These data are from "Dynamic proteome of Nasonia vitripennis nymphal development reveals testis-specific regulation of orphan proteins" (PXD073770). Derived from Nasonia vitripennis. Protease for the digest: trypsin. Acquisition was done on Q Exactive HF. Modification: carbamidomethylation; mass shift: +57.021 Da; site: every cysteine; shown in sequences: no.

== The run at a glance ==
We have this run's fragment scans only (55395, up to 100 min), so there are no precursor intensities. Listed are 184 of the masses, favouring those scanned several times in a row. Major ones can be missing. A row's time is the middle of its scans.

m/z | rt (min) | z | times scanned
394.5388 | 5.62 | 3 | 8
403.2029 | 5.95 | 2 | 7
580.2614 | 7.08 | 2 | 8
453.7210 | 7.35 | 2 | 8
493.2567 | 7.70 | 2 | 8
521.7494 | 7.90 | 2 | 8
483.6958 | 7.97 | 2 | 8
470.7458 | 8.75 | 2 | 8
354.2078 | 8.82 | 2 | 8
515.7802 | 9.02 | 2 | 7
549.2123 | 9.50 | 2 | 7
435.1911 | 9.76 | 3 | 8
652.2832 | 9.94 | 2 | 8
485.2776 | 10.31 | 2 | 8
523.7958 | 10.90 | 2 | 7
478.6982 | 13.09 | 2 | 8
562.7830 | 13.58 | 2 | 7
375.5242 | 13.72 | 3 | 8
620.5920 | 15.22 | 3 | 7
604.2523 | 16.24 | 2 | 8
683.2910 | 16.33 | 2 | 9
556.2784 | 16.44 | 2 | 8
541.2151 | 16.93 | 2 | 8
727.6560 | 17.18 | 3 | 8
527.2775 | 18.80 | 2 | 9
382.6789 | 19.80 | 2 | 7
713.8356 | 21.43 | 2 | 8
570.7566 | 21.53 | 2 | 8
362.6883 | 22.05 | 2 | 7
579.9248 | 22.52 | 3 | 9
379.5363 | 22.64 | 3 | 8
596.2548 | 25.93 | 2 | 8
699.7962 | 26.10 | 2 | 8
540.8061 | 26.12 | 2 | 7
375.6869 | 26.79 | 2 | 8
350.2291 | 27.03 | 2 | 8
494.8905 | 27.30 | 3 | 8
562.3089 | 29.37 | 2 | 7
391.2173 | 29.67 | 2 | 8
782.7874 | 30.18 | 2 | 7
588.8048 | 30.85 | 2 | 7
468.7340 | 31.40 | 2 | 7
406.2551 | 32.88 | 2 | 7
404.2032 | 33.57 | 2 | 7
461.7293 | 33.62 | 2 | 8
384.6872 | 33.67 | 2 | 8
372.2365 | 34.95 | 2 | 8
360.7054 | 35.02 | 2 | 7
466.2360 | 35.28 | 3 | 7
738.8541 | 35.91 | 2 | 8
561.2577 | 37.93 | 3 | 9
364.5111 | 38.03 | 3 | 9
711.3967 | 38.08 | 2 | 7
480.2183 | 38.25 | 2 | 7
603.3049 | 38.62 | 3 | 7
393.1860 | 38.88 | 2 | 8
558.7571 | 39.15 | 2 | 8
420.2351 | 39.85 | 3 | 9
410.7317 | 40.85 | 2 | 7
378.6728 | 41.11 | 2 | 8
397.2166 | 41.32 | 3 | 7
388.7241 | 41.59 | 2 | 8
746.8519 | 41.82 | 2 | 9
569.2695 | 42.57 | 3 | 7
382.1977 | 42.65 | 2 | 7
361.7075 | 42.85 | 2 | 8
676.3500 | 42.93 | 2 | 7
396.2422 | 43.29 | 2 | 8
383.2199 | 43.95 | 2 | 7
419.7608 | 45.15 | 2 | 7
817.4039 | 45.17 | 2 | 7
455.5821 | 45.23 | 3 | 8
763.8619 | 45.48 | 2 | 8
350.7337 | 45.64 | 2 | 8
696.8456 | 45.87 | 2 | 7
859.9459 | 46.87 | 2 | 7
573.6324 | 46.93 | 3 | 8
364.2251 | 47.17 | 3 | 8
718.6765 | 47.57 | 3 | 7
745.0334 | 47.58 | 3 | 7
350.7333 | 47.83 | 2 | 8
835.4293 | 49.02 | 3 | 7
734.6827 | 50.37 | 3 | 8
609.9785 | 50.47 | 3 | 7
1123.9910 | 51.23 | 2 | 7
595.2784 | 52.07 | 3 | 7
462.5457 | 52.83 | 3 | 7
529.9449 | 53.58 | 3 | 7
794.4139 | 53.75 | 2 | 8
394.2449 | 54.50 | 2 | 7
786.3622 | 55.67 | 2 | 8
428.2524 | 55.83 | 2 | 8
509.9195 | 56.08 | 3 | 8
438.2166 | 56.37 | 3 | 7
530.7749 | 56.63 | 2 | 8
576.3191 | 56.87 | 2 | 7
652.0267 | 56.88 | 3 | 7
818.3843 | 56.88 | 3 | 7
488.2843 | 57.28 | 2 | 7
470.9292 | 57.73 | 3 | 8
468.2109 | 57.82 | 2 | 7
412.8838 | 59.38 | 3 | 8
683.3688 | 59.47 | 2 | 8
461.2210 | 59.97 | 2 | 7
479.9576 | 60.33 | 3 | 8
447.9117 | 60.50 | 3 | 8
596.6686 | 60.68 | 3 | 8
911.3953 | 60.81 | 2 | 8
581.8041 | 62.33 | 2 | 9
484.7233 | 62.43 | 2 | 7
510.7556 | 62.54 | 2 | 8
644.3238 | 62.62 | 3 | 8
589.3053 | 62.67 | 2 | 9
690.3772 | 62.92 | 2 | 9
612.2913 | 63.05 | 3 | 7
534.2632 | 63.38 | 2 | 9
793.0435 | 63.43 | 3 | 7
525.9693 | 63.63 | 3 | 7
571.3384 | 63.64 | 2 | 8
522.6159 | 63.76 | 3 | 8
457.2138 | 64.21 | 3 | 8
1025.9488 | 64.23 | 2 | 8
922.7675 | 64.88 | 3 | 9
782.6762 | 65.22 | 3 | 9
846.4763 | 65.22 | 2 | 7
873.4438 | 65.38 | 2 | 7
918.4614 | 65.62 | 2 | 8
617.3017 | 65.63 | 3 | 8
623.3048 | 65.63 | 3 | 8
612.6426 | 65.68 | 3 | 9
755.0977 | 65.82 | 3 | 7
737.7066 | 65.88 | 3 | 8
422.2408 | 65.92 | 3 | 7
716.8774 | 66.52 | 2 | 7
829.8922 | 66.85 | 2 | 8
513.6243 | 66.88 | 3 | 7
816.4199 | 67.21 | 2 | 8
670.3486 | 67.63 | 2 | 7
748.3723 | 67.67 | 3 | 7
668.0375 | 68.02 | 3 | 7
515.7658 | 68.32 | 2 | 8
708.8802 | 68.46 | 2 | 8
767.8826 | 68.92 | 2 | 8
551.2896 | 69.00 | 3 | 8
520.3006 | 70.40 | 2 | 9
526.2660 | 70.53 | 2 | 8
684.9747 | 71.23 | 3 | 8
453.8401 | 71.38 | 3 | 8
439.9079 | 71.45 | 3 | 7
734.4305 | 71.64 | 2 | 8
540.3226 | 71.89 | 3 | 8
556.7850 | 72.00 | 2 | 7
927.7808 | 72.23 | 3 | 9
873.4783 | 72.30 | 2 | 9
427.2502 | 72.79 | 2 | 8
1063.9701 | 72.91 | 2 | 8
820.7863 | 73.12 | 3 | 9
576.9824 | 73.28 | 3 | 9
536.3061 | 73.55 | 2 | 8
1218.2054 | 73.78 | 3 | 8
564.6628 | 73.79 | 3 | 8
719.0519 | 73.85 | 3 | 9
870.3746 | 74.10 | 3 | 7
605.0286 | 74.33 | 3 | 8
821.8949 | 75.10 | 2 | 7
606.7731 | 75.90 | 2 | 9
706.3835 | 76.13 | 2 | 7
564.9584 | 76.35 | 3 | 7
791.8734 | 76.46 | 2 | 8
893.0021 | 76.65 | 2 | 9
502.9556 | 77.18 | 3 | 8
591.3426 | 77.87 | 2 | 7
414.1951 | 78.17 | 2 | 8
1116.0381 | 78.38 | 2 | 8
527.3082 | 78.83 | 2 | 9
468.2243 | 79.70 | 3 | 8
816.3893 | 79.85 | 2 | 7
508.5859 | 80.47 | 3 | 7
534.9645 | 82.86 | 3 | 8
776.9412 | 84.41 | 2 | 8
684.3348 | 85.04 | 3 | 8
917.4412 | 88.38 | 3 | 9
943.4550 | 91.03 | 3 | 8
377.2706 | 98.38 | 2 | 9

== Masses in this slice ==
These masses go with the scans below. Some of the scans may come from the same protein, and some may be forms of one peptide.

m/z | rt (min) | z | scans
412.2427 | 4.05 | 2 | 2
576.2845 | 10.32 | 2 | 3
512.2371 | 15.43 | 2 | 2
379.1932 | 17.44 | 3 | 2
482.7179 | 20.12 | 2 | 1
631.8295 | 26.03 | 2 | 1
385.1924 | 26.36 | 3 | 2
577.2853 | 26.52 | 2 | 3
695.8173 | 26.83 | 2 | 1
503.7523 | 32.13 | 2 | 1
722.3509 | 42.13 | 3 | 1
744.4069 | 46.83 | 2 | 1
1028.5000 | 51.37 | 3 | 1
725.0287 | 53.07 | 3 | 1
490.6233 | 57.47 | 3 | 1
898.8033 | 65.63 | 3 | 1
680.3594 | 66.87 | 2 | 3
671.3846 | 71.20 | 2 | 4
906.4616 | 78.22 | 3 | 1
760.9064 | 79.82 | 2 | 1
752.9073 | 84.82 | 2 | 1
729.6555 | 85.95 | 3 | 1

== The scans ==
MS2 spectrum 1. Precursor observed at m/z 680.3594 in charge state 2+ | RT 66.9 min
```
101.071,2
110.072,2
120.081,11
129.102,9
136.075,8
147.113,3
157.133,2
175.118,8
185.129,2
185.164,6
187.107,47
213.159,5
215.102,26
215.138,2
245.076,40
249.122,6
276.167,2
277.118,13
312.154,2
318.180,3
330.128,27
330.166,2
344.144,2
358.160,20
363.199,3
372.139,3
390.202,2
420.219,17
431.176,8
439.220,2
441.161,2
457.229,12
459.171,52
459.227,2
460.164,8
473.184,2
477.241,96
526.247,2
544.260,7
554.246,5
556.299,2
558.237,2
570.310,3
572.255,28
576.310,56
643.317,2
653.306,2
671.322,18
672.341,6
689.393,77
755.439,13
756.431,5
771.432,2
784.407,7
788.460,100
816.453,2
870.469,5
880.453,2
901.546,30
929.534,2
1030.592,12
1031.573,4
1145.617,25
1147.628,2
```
Top candidate: DVDEIVLVGGSTR - 99%
From: Delta-aminolevulinic acid dehydratase (100120866, A0A7M7G5S9)
Peaks accounted for:
mz,ion
175.118,y1
185.164,internal-IV-CO
187.107,a2
213.159,internal-IV
215.102,b2
245.076,internal-DE
276.167,y2
330.128,b3
344.144,internal-VDE
358.160,internal-DEI
363.199,y3
420.219,y4
431.176,a4
441.161,b4-H2O
457.229,internal-VDEI
459.171,b4
459.227,y5-H2O
477.241,y5
544.260,a5
554.246,b5-H2O
572.255,b5
576.310,y6
653.306,b6-H2O
671.322,b6
689.393,y7
771.432,y8-NH3
784.407,b7
788.460,y8
901.546,y9
1030.592,y10
1145.617,y11

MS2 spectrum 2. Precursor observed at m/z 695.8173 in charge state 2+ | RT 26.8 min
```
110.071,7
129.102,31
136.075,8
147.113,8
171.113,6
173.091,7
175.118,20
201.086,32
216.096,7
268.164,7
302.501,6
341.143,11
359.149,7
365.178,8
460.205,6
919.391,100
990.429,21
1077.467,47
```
Top candidate: EAISAPTEECQR - 90%
From: CYRIA/CYRIB Rac1 binding domain-containing protein (A0A7M7IQ51)
Peaks accounted for:
mz,ion
173.091,a2
175.118,y1
201.086,b2
460.205,y7++
919.391,y7
990.429,y8
1077.467,y9

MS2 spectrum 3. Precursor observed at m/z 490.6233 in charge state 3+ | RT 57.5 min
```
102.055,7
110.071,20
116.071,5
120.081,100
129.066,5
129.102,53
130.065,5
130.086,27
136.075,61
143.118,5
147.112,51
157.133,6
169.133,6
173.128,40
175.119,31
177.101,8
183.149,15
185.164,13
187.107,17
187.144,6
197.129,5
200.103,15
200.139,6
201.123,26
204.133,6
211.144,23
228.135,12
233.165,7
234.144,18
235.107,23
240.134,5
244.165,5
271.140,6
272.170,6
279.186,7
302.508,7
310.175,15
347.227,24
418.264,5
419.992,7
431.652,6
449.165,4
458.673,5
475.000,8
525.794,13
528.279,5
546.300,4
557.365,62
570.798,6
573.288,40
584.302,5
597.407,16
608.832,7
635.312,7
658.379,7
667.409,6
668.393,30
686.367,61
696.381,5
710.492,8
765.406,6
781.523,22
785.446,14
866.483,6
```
Top candidate: KELSDIVQPIISK - 99%
From: Delta-aminolevulinic acid dehydratase (100120866, A0A7M7G5S9)
Peaks accounted for:
mz,ion
102.055,Imm-E
129.102,y1-H2O
130.086,y1-NH3
147.112,y1
234.144,y2
240.134,b2-H2O
279.186,y5++
347.227,y3
557.365,y5
573.288,b5
658.379,a6
667.409,y6-H2O
668.393,y6-NH3
686.367,b6
785.446,b7

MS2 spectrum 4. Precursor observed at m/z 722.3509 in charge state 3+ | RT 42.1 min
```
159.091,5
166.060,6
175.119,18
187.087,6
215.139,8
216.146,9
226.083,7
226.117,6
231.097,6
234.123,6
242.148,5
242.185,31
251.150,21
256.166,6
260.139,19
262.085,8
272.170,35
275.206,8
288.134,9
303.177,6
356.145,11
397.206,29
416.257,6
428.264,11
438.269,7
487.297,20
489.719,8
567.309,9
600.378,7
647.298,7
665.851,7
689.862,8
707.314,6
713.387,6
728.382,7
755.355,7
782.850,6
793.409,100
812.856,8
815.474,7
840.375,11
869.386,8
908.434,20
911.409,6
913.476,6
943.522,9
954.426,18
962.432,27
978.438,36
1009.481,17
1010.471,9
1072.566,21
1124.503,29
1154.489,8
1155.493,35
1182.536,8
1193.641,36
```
Top candidate: IKWLEENQDTDPEEYKK - 99%
From: Delta-aminolevulinic acid dehydratase (100120866, A0A7M7G5S9)
Peaks accounted for:
mz,ion
159.091,Imm-W
242.185,b2
275.206,y2
356.145,internal-PEE
397.206,y6++
428.264,b3
438.269,y3
567.309,y4
647.298,internal-PEEYK
793.409,y6
812.856,y13++
869.386,y14++
908.434,y7
913.476,b7
962.432,y15++
1009.481,y8
1124.503,y9

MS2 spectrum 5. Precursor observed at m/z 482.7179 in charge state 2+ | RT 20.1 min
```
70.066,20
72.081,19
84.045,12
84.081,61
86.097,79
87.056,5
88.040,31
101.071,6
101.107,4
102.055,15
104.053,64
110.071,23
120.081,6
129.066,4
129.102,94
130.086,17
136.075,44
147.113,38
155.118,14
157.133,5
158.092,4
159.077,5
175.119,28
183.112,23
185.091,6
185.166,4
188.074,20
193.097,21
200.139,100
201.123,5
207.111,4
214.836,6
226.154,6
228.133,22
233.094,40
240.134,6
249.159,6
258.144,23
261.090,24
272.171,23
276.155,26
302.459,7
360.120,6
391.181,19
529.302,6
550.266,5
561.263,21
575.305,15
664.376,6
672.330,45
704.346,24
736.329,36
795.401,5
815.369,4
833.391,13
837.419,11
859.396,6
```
Top candidate: MEEAIDEK - 99%
From: Delta-aminolevulinic acid dehydratase (100120866, A0A7M7G5S9)
Peaks accounted for:
mz,ion
84.045,Imm-E-H2O
84.081,Imm-K-NH3
86.097,Imm-L/I
88.040,Imm-D
101.107,Imm-K
102.055,Imm-E
104.053,Imm-M
129.102,y1-H2O
130.086,y1-NH3
147.113,y1
233.094,a2
258.144,y2-H2O
261.090,b2
276.155,y2
391.181,y3
575.305,y5
704.346,y6
833.391,y7

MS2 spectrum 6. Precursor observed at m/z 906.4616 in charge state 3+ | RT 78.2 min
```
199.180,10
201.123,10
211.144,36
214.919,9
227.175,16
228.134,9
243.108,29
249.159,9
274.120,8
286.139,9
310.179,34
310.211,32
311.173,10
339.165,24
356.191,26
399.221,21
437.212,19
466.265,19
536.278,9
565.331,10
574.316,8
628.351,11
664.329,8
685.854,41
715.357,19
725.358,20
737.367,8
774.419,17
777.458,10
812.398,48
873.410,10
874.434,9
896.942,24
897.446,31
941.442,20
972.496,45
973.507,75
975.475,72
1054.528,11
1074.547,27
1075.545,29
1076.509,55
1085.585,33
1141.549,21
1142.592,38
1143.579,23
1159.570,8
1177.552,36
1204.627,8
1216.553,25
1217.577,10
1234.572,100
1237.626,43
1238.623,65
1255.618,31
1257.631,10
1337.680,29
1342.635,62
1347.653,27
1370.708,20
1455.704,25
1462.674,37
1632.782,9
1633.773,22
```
Top candidate: KDKDDIGTVIGIDLGTTYSCVGVYK - 99%
From: Delta-aminolevulinic acid dehydratase (100120866, A0A7M7G5S9)
Peaks accounted for:
mz,ion
201.123,internal-TV
286.139,internal-DIG
310.179,y2
399.221,internal-IGID
437.212,b8++
466.265,y4
565.331,y5
628.351,b12++
685.854,b13++
715.357,b6
725.358,y6
812.398,y7
972.496,b9
973.507,y18++
975.475,y8
1076.509,y9
1085.585,b10
1142.592,b11
1177.552,y10
1204.627,b23++
1216.553,y11-H2O
1234.572,y11
1237.626,y23++
1347.653,y12
1370.708,b13
1462.674,y13
1632.782,y15

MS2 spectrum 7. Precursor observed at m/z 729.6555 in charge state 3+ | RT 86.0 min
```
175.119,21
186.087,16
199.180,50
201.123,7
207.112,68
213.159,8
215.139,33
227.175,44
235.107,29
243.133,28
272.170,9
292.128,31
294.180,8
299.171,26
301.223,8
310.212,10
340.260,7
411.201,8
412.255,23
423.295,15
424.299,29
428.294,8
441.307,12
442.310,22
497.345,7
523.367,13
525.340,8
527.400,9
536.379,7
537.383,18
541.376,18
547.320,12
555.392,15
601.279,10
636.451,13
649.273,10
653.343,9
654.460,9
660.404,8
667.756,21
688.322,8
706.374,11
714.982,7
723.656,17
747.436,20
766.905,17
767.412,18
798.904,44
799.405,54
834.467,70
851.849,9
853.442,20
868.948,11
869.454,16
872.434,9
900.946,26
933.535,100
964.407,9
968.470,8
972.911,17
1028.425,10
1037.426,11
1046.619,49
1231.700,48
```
Top candidate: IEIESFFEGEDFSETLTR plus a potassium ion in place of a proton (+37.956 Da), site not determined - 40%
From: Delta-aminolevulinic acid dehydratase (100120866, A0A7M7G5S9), if the peptide is right
Peaks accounted for:
mz,ion
175.119,y1
215.139,a2
243.133,b2
706.374,y6
723.656,prec-H2O+++
851.849,y14++
853.442,y7
964.407,y16-NH3++
968.470,y8
972.911,y16++
1028.425,y17-H2O++
1037.426,y17++

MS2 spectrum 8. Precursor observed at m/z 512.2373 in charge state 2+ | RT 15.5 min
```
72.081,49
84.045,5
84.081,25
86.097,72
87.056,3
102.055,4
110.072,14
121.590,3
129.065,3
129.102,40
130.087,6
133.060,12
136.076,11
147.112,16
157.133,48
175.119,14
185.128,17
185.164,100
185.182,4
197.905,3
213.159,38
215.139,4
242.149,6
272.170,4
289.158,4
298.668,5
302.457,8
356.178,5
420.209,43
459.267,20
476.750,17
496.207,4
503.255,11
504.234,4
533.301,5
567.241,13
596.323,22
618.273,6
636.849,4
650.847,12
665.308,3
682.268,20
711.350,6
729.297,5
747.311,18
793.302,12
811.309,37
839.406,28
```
Top candidate: VLEDADM(+15.99)SK - 99%
From: Delta-aminolevulinic acid dehydratase (100120866, A0A7M7G5S9)
Peaks accounted for:
mz,ion
72.081,Imm-V
84.045,Imm-E-H2O
84.081,Imm-K-NH3
86.097,Imm-L/I
102.055,Imm-E
129.102,y1-H2O
130.087,y1-NH3
147.112,y1
185.164,a2
213.159,b2
496.207,y4
567.241,y5
618.273,y6-CH4SO
682.268,y6
747.311,y7-CH4SO
793.302,y7-H2O
811.309,y7

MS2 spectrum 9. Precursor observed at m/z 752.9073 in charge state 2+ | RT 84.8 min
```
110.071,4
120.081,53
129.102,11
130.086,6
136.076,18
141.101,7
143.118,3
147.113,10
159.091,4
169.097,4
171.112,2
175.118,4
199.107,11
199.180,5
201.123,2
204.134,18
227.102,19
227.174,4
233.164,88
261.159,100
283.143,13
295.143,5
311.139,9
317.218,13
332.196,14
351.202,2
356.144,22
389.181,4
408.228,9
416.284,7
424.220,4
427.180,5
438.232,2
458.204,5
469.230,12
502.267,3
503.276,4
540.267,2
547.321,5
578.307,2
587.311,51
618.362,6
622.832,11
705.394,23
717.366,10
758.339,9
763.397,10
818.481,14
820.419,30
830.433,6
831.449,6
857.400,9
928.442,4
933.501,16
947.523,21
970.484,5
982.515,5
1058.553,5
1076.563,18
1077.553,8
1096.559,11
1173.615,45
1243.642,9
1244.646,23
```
Top candidate: IFAPEEISAMVLGK - 99%
From: Delta-aminolevulinic acid dehydratase (100120866, A0A7M7G5S9)
Peaks accounted for:
mz,ion
120.081,Imm-F
129.102,y1-H2O
130.086,y1-NH3
141.101,internal-AP-CO
143.118,internal-LG-CO
147.113,y1
169.097,internal-AP
171.112,internal-LG
199.107,internal-PE-CO
201.123,internal-IS
204.134,y2
227.102,internal-PE
233.164,a2
261.159,b2
317.218,y3
332.196,b3
356.144,internal-PEE
389.181,internal-SAMV
416.284,y4
427.180,internal-APEE
469.230,internal-PEEI
547.321,y5
578.307,y11-H2O++
587.311,y11++
618.362,y6
622.832,y12++
705.394,y7
818.481,y8
947.523,y9
1058.553,y10-H2O
1076.563,y10
1173.615,y11
1244.646,y12
Likely interfering peptide: LFFYLGPYQEVK, 2+, precursor 752.40. Ions: b3 408.228, y6 763.397, y7 820.419, y8 933.501, y9 1096.559

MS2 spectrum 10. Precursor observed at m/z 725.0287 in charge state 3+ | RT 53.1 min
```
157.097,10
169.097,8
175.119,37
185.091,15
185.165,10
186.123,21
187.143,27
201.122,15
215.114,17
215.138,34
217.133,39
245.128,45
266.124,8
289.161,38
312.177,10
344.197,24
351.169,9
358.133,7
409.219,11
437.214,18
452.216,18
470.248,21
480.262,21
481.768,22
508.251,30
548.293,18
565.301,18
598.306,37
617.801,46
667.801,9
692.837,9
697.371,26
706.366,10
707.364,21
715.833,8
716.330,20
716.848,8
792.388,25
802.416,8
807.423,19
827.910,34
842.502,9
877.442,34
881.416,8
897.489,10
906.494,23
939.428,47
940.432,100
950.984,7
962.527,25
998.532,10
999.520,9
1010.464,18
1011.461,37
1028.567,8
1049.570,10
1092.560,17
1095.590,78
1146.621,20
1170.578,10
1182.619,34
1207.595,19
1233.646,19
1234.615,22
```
Top candidate: SSPFVAGDTQSPTSLVQSAHR selected as M+1 - 99%
From: Uncharacterized protein (A0A7M7H6S2)
Peaks accounted for:
mz,ion
175.119,y1
312.177,y2
344.197,internal-PFV
470.248,y4
548.293,y10++
598.306,y5
697.371,y6
706.366,y13++
792.388,y15++
827.910,y16++
877.442,y17++
897.489,y8
950.984,y18++
998.532,y9
1095.590,y10
1182.619,y11

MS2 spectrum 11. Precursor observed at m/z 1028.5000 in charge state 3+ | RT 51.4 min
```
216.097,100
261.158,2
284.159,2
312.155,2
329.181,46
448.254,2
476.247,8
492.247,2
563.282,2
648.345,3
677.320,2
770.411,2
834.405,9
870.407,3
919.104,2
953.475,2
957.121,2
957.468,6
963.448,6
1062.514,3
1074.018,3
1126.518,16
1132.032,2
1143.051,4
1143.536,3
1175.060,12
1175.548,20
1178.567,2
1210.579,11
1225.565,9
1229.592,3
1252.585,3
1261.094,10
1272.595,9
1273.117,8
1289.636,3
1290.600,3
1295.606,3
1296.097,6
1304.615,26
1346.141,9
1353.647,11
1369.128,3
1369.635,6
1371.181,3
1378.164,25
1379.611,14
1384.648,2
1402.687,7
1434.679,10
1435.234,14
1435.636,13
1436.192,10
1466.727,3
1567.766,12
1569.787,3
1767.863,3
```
Top candidate: SQIFSTASDNQHTVTIQVYEGERPM(+15.99)TK - 99%
From: Delta-aminolevulinic acid dehydratase (100120866, A0A7M7G5S9)
Peaks accounted for:
mz,ion
216.097,b2
261.158,internal-IF
312.155,b3-NH3
329.181,b3
448.254,a4
476.247,b4
492.247,y4
563.282,b5
648.345,y5
677.320,y11++
770.411,y7-CH4SO
834.405,y7
919.104,y24+++
963.448,y8
1062.514,y9-CH4SO
1074.018,y18++
1126.518,y9
1143.051,y20-CH4SO++
1175.060,y20++
1178.567,y21-CH4SO++
1210.579,y21++
1225.565,y10
1252.585,y22-NH3++
1261.094,y22++
1289.636,y11-CH4SO
1295.606,y23-H2O++
1296.097,y23-NH3++
1304.615,y23++
1346.141,y24-CH4SO++
1353.647,y11
1369.128,y24-H2O++
1369.635,y24-NH3++
1378.164,y24++
1402.687,y25-CH4SO++
1434.679,y25++
1466.727,y12
1567.766,y13
1767.863,y15

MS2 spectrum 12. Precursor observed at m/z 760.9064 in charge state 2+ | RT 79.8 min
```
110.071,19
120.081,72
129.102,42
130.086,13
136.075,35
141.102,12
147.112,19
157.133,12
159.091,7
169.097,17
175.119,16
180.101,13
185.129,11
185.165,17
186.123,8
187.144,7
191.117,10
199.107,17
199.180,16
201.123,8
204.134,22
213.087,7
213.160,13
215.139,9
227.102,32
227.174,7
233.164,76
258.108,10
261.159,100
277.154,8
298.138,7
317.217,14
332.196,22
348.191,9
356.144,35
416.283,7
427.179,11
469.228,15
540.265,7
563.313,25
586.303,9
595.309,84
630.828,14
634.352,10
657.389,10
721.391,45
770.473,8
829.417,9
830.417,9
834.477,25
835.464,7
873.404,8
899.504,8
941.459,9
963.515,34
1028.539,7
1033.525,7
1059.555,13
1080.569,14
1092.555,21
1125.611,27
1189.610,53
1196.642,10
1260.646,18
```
Compared with scan 9, this peptide measures about 16.00 Da heavier. Shared peaks include that scan's b2, b3, y1, y2, y3 and y4. Shifted by that mass: scan 9's y6 to 634.352, y7 to 721.391, y8 to 834.477, y9 to 963.515, y10 to 1092.555.
Top candidate: IFAPEEISAM(+15.99)VLGK - 99%
From: Delta-aminolevulinic acid dehydratase (100120866, A0A7M7G5S9)
Peaks accounted for:
mz,ion
120.081,Imm-F
129.102,y1-H2O
130.086,y1-NH3
141.102,internal-AP-CO
147.112,y1
169.097,internal-AP
185.165,internal-VL-CO
186.123,y2-H2O
199.107,internal-PE-CO
201.123,internal-IS
204.134,y2
213.160,internal-VL
227.102,internal-PE
233.164,a2
261.159,b2
298.138,internal-APE
317.217,y3
332.196,b3
356.144,internal-PEE
416.283,y4
427.179,internal-APEE
469.228,internal-PEEI
563.313,y11-CH4SO++
586.303,y11-H2O++
595.309,y11++
630.828,y12++
634.352,y6
657.389,y7-CH4SO
721.391,y7
770.473,y8-CH4SO
834.477,y8
963.515,y9
1092.555,y10
1125.611,y11-CH4SO
1189.610,y11
1196.642,y12-CH4SO
1260.646,y12

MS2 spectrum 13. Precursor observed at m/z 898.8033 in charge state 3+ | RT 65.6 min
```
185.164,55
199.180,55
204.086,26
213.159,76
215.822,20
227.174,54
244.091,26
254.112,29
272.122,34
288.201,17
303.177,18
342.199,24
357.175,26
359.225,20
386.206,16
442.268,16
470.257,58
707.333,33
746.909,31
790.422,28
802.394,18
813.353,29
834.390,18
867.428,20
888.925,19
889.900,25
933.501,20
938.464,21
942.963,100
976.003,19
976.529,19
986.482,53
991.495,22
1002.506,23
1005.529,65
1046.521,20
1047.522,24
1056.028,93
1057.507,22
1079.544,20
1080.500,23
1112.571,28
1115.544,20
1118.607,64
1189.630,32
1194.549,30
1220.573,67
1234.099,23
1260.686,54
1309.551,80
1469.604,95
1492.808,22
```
Top candidate: ILDQLCSGNLSPTQHLETQQALVK selected as M+1 - 90%
From: CYRIA/CYRIB Rac1 binding domain-containing protein (A0A7M7IQ51)
Peaks accounted for:
mz,ion
199.180,a2
227.174,b2
342.199,b3
357.175,internal-LDQ
470.257,b4
746.909,y13++
790.422,y14++
976.003,y18++
1047.522,y19-NH3++
1056.028,y19++
1112.571,y20++
1234.099,y22++
1492.808,y13

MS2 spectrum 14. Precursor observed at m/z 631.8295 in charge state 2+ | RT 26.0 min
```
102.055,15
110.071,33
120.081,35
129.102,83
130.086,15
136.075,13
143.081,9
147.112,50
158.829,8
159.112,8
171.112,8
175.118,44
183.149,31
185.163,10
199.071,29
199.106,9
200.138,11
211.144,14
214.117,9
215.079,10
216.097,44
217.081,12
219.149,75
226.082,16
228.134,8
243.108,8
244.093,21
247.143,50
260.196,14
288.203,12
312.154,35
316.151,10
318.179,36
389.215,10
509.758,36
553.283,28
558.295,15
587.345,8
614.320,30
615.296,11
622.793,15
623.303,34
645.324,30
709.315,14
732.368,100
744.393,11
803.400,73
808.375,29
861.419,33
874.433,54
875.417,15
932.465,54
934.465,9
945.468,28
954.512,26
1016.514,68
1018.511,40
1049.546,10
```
Top candidate: FVAAAASSGSPAAR - 99%
From: Uncharacterized protein (A0A7M7H6S2)
Peaks accounted for:
mz,ion
120.081,Imm-F
143.081,internal-AA
171.112,internal-VA
175.118,y1
214.117,internal-AAA
219.149,a2
247.143,b2
318.179,b3
389.215,b4
558.295,y6
623.303,prec-NH3++
645.324,y7
732.368,y8
803.400,y9
874.433,y10
945.468,y11
1016.514,y12

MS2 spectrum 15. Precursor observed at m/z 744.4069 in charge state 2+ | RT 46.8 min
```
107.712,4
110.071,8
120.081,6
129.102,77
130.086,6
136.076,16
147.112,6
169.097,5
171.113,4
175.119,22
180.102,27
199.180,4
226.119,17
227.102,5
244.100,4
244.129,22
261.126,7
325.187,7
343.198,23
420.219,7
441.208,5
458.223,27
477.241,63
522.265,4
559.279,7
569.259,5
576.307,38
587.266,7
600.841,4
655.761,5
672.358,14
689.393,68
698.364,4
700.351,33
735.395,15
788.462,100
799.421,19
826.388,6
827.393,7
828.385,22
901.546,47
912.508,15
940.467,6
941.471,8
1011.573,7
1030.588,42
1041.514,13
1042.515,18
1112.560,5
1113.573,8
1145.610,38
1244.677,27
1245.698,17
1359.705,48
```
Against scan 1, the neutral mass is about 128.09 Da heavier. The peaks in common include that scan's y4, y5, y6, y7, y8, y9, y10 and y11. Moved by the same mass: scan 1's b2 to 343.198 (b3 here), b3 to 458.223 (b4 here), b4 to 587.266 (b5 here), b5 to 700.351 (b6 here), b6 to 799.421 (b7 here).
Top candidate: KDVDEIVLVGGSTR - 99%
From: Delta-aminolevulinic acid dehydratase (100120866, A0A7M7G5S9)
Peaks accounted for:
mz,ion
175.119,y1
226.119,b2-H2O
227.102,b2-NH3
244.129,b2
325.187,b3-H2O
343.198,b3
420.219,y4
458.223,b4
477.241,y5
559.279,y6-NH3
569.259,b5-H2O
576.307,y6
587.266,b5
672.358,a6
689.393,y7
700.351,b6
735.395,prec-H2O++
788.462,y8
799.421,b7
901.546,y9
912.508,b8
1011.573,b9
1030.588,y10
1145.610,y11
1244.677,y12
1359.705,y13

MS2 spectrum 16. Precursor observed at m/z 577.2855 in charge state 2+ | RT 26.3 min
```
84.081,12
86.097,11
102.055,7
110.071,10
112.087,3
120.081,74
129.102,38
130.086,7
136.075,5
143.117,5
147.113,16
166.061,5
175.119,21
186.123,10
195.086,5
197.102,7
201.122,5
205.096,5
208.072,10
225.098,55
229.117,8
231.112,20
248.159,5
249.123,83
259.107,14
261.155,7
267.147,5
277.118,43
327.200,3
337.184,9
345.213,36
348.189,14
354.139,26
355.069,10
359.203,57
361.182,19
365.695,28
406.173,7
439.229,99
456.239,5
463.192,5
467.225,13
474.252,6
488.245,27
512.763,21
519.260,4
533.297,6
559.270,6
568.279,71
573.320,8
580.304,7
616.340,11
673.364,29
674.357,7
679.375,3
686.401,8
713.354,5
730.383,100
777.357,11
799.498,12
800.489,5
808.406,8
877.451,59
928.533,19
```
Top candidate: EFFGGKEPSR - 99%
From: Delta-aminolevulinic acid dehydratase (100120866, A0A7M7G5S9)
Peaks accounted for:
mz,ion
84.081,Imm-K-NH3
102.055,a1
112.087,Imm-R-NH3
120.081,Imm-F
175.119,y1
186.123,internal-GK
205.096,internal-FG
249.123,a2
259.107,b2-H2O
277.118,b2
337.184,y6++
359.203,y3
365.695,y7++
406.173,b3-H2O
439.229,y8++
463.192,b4-H2O
488.245,y4
512.763,y9++
568.279,prec-H2O++
616.340,y5
673.364,y6
713.354,y7-NH3
730.383,y7
777.357,b7-H2O
877.451,y8

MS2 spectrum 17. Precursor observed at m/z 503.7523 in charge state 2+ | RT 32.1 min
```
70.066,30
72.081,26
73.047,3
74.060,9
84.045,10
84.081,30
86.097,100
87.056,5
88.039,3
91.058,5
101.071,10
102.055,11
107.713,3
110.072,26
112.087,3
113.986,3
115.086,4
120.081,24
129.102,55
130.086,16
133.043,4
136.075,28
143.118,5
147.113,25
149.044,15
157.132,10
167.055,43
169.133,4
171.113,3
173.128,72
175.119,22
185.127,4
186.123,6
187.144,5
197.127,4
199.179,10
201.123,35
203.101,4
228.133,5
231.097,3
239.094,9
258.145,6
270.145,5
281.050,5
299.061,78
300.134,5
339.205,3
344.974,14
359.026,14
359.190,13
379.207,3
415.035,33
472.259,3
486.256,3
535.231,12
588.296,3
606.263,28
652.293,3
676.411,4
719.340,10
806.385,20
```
Top candidate: SLSIAACER - 99%
From: Uncharacterized protein (A0A7M7PZD6)
Peaks accounted for:
mz,ion
84.045,Imm-E-H2O
86.097,Imm-L/I
102.055,Imm-E
112.087,Imm-R-NH3
133.043,Imm-C(cam)
173.128,a2
175.119,y1
201.123,b2
270.145,b3-H2O
535.231,y4
606.263,y5
719.340,y6
806.385,y7

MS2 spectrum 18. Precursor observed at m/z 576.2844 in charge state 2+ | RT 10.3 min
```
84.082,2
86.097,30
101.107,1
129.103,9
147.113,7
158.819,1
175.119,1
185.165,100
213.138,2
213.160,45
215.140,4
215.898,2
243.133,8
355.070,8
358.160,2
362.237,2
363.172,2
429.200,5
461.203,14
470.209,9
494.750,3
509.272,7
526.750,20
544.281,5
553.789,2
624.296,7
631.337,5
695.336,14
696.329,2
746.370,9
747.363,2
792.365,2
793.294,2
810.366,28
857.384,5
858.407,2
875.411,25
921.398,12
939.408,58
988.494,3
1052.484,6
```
Against scan 8, this peptide measures about 128.09 Da heavier. The peaks in common include that scan's b2 and y1. Moved by the same mass: that scan's y4 to 624.296 (y5 here), y5 to 695.336 (y6 here), y6 to 810.366 (y7 here), y7 to 939.408 (y8 here).
Top candidate: VLEDADM(+15.99)SKK - 99%
From: Delta-aminolevulinic acid dehydratase (100120866, A0A7M7G5S9)
Peaks accounted for:
mz,ion
84.082,Imm-K-NH3
86.097,Imm-L/I
101.107,Imm-K
129.103,y1-H2O
147.113,y1
185.165,a2
213.160,b2
215.140,internal-LE-CO
243.133,internal-LE
358.160,internal-LED
362.237,y3
363.172,internal-M(+15.99)SK
429.200,internal-LEDA
461.203,y8-H2O++
470.209,y8++
494.750,y9-CH4SO++
509.272,y4
526.750,y9++
544.281,prec-CH4SO++
624.296,y5
631.337,y6-CH4SO
695.336,y6
746.370,y7-CH4SO
792.365,y7-H2O
810.366,y7
875.411,y8-CH4SO
921.398,y8-H2O
939.408,y8
988.494,y9-CH4SO
1052.484,y9

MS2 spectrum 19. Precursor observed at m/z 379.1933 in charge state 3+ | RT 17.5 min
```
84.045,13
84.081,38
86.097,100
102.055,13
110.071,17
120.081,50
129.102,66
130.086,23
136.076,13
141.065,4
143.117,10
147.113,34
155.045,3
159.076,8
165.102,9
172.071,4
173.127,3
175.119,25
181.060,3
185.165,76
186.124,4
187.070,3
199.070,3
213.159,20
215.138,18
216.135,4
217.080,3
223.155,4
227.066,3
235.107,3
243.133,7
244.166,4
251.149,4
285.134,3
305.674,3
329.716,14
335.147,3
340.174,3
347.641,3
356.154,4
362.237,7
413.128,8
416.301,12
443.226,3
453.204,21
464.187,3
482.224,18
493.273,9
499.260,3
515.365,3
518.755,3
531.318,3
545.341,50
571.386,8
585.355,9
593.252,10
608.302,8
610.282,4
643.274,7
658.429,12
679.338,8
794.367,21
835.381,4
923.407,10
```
Against scan 18, this peptide measures about 16.00 Da lighter. Recurring here: scan 18's b2, y1 and y3. Moved by the same mass: that scan's y4 to 493.273, y5 to 608.302, y6 to 679.338, y7 to 794.367, y8 to 923.407.
Top candidate: VLEDADMSKK - 99%
From: Delta-aminolevulinic acid dehydratase (100120866, A0A7M7G5S9)
Peaks accounted for:
mz,ion
84.045,Imm-E-H2O
84.081,Imm-K-NH3
86.097,Imm-L/I
102.055,Imm-E
129.102,y1-H2O
130.086,y1-NH3
147.113,y1
185.165,a2
213.159,b2
340.174,y6++
362.237,y3
453.204,y8-H2O++
493.273,y4
518.755,y9++
608.302,y5
679.338,y6
794.367,y7
923.407,y8

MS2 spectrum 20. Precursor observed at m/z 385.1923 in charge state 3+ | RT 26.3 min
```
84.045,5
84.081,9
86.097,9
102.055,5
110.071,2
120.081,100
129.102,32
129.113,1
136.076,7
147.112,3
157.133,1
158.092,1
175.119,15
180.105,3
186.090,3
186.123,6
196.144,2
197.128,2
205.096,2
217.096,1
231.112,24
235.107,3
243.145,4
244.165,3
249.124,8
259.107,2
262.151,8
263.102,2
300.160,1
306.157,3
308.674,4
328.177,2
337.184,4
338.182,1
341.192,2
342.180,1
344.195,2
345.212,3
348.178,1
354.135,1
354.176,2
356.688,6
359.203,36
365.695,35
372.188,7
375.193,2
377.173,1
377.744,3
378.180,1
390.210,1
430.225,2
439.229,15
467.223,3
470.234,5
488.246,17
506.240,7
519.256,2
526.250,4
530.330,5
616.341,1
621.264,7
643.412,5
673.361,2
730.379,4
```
The same neutral mass as scan 16, in a different charge state and at about the same time. The peaks in common include scan 16's y3, y4, y5, y6, y6++, y7, y7++ and y8++.
Top candidate: EFFGGKEPSR - 99%
From: Delta-aminolevulinic acid dehydratase (100120866, A0A7M7G5S9)
Peaks accounted for:
mz,ion
84.045,Imm-E-H2O
84.081,Imm-K-NH3
102.055,a1
120.081,Imm-F
129.113,Imm-R
158.092,y1-NH3
175.119,y1
180.105,y3++
186.123,internal-GK
205.096,internal-FG
243.145,internal-GGK
249.124,a2
259.107,b2-H2O
262.151,y2
300.160,y5-NH3++
308.674,y5++
328.177,y6-H2O++
337.184,y6++
341.192,y3-H2O
342.180,y3-NH3
356.688,y7-H2O++
359.203,y3
365.695,y7++
372.188,internal-GGKE
390.210,internal-FGGK
430.225,y8-H2O++
439.229,y8++
470.234,y4-H2O
488.246,y4
616.341,y5
673.361,y6
730.379,y7

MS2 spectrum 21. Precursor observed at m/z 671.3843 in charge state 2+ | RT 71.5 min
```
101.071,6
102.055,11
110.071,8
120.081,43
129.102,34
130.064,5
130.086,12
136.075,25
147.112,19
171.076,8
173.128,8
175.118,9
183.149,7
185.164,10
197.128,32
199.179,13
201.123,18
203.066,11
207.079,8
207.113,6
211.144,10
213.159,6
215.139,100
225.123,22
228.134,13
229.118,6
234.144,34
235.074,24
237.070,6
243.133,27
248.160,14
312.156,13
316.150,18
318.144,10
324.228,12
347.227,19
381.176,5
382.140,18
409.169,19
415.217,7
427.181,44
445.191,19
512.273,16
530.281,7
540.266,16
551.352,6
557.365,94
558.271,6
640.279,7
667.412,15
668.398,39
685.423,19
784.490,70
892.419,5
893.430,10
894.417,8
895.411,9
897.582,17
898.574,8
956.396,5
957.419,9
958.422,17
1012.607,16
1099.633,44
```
Relative to scan 3, this peptide measures about 128.09 Da lighter. Shared peaks include scan 3's y1, y2, y3 and y5. Moved by the same mass: scan 3's b5 to 445.191 (b4 here), b6 to 558.271 (b5 here).
Top candidate: ELSDIVQPIISK - 99%
From: Delta-aminolevulinic acid dehydratase (100120866, A0A7M7G5S9)
Peaks accounted for:
mz,ion
101.071,Imm-Q
102.055,a1
129.102,y1-H2O
130.086,y1-NH3
147.112,y1
173.128,internal-LS-CO
183.149,internal-PI-CO
185.164,internal-IV-CO
201.123,internal-LS
203.066,internal-SD
211.144,internal-PI
213.159,internal-IV
215.139,a2
225.123,b2-H2O
228.134,internal-VQ
229.118,internal-DI
234.144,y2
243.133,b2
312.156,b3-H2O
316.150,internal-LSD
324.228,internal-PII
347.227,y3
415.217,internal-SDIV
427.181,b4-H2O
445.191,b4
530.281,a5
540.266,b5-H2O
557.365,y5
558.271,b5
667.412,y6-H2O
668.398,y6-NH3
685.423,y6
784.490,y7
897.582,y8
1012.607,y9
1099.633,y10

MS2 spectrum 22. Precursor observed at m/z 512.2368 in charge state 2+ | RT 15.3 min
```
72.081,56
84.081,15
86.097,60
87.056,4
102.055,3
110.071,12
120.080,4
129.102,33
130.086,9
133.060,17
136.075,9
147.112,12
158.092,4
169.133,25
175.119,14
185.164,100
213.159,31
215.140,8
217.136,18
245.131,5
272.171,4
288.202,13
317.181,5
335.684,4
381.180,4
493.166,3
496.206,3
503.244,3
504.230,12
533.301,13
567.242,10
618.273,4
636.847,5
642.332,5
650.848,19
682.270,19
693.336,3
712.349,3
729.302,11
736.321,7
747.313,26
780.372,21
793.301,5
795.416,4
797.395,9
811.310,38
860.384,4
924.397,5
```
Same precursor as scan 8 and at about the same time. The peaks in common include that scan's b2, y1, y4, y5, y6 and y7.
Top candidate: VLEDADM(+15.99)SK - 99%
From: Delta-aminolevulinic acid dehydratase (100120866, A0A7M7G5S9)
Peaks accounted for:
mz,ion
72.081,Imm-V
84.081,Imm-K-NH3
86.097,Imm-L/I
102.055,Imm-E
129.102,y1-H2O
130.086,y1-NH3
147.112,y1
185.164,a2
213.159,b2
317.181,y3-CH4SO
381.180,y3
496.206,y4
503.244,y5-CH4SO
567.242,y5
618.273,y6-CH4SO
682.270,y6
747.313,y7-CH4SO
793.301,y7-H2O
811.310,y7
924.397,y8

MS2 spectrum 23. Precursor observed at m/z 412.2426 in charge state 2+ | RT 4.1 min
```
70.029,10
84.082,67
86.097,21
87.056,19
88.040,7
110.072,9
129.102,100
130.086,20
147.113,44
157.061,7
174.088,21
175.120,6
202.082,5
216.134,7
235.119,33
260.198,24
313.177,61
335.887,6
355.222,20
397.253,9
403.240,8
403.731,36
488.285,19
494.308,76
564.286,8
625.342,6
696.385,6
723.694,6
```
Top candidate: NSKPHIK - 99%
From: Delta-aminolevulinic acid dehydratase (100120866, A0A7M7G5S9)
Peaks accounted for:
mz,ion
84.082,Imm-K-NH3
86.097,Imm-L/I
87.056,a1
110.072,Imm-H
129.102,y1-H2O
130.086,y1-NH3
147.113,y1
174.088,a2
202.082,b2
216.134,internal-SK
235.119,internal-PH
260.198,y2
355.222,y6++
397.253,y3
403.240,prec-H2O++
403.731,prec-NH3++
494.308,y4
564.286,b5

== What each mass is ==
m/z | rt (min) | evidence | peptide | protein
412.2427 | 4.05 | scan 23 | NSKPHIK | Delta-aminolevulinic acid dehydratase (A0A7M7G5S9)
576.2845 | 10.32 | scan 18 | VLEDADM(+15.99)SKK | Delta-aminolevulinic acid dehydratase (A0A7M7G5S9)
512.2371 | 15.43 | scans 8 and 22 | VLEDADM(+15.99)SK | Delta-aminolevulinic acid dehydratase (A0A7M7G5S9)
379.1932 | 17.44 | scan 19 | VLEDADMSKK | Delta-aminolevulinic acid dehydratase (A0A7M7G5S9)
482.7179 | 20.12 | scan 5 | MEEAIDEK | Delta-aminolevulinic acid dehydratase (A0A7M7G5S9)
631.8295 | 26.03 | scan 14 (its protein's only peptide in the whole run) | FVAAAASSGSPAAR | Uncharacterized protein (A0A7M7H6S2) (rests on one peptide)
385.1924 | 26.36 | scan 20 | EFFGGKEPSR | Delta-aminolevulinic acid dehydratase (A0A7M7G5S9)
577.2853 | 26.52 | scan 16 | EFFGGKEPSR | Delta-aminolevulinic acid dehydratase (A0A7M7G5S9)
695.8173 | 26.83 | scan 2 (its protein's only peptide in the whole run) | EAISAPTEECQR | CYRIA/CYRIB Rac1 binding domain-containing protein (A0A7M7IQ51) (rests on one peptide)
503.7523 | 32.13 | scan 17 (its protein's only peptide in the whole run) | SLSIAACER | Uncharacterized protein (A0A7M7PZD6) (rests on one peptide)
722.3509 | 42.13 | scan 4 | IKWLEENQDTDPEEYKK | Delta-aminolevulinic acid dehydratase (A0A7M7G5S9)
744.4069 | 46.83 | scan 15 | KDVDEIVLVGGSTR | Delta-aminolevulinic acid dehydratase (A0A7M7G5S9)
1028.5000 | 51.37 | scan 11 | SQIFSTASDNQHTVTIQVYEGERPM(+15.99)TK | Delta-aminolevulinic acid dehydratase (A0A7M7G5S9)
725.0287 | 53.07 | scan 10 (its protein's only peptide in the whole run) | SSPFVAGDTQSPTSLVQSAHR selected as M+1 | Uncharacterized protein (A0A7M7H6S2) (rests on one peptide)
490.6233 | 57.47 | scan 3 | KELSDIVQPIISK | Delta-aminolevulinic acid dehydratase (A0A7M7G5S9)
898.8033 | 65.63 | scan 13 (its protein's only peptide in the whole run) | ILDQLCSGNLSPTQHLETQQALVK selected as M+1 | CYRIA/CYRIB Rac1 binding domain-containing protein (A0A7M7IQ51) (rests on one peptide)
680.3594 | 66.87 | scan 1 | DVDEIVLVGGSTR | Delta-aminolevulinic acid dehydratase (A0A7M7G5S9)
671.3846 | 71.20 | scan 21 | ELSDIVQPIISK | Delta-aminolevulinic acid dehydratase (A0A7M7G5S9)
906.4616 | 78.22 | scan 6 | KDKDDIGTVIGIDLGTTYSCVGVYK | Delta-aminolevulinic acid dehydratase (A0A7M7G5S9)
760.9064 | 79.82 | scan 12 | IFAPEEISAM(+15.99)VLGK | Delta-aminolevulinic acid dehydratase (A0A7M7G5S9)
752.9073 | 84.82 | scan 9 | IFAPEEISAMVLGK | Delta-aminolevulinic acid dehydratase (A0A7M7G5S9)
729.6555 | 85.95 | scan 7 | IEIESFFEGEDFSETLTR and a potassium ion in place of a proton (+37.956 Da), position not fixed by the fragments (only a guess) | Delta-aminolevulinic acid dehydratase (A0A7M7G5S9), if the peptide is right

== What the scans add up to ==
- Scans 1, 3, 4, 5, 6, 8, 9, 11, 12, 15, 16, 18, 19, 20, 21, 22 and 23: 13 peptides of Delta-aminolevulinic acid dehydratase (100120866, A0A7M7G5S9). These scans cover residues 329-353, 430-436, 445-458, 651-673, 683-692, 754-780, 900-924 and 927-939 of its 964 residues. Scan 7 may belong here too.
- Scans 2 and 13: 2 peptides of CYRIA/CYRIB Rac1 binding domain-containing protein (A0A7M7IQ51). These scans cover residues 69-80 and 110-133 of its 330 residues.
- Scans 10 and 14: 2 peptides of Uncharacterized protein (A0A7M7H6S2). These scans cover residues 16-36 and 88-101 of its 474 residues.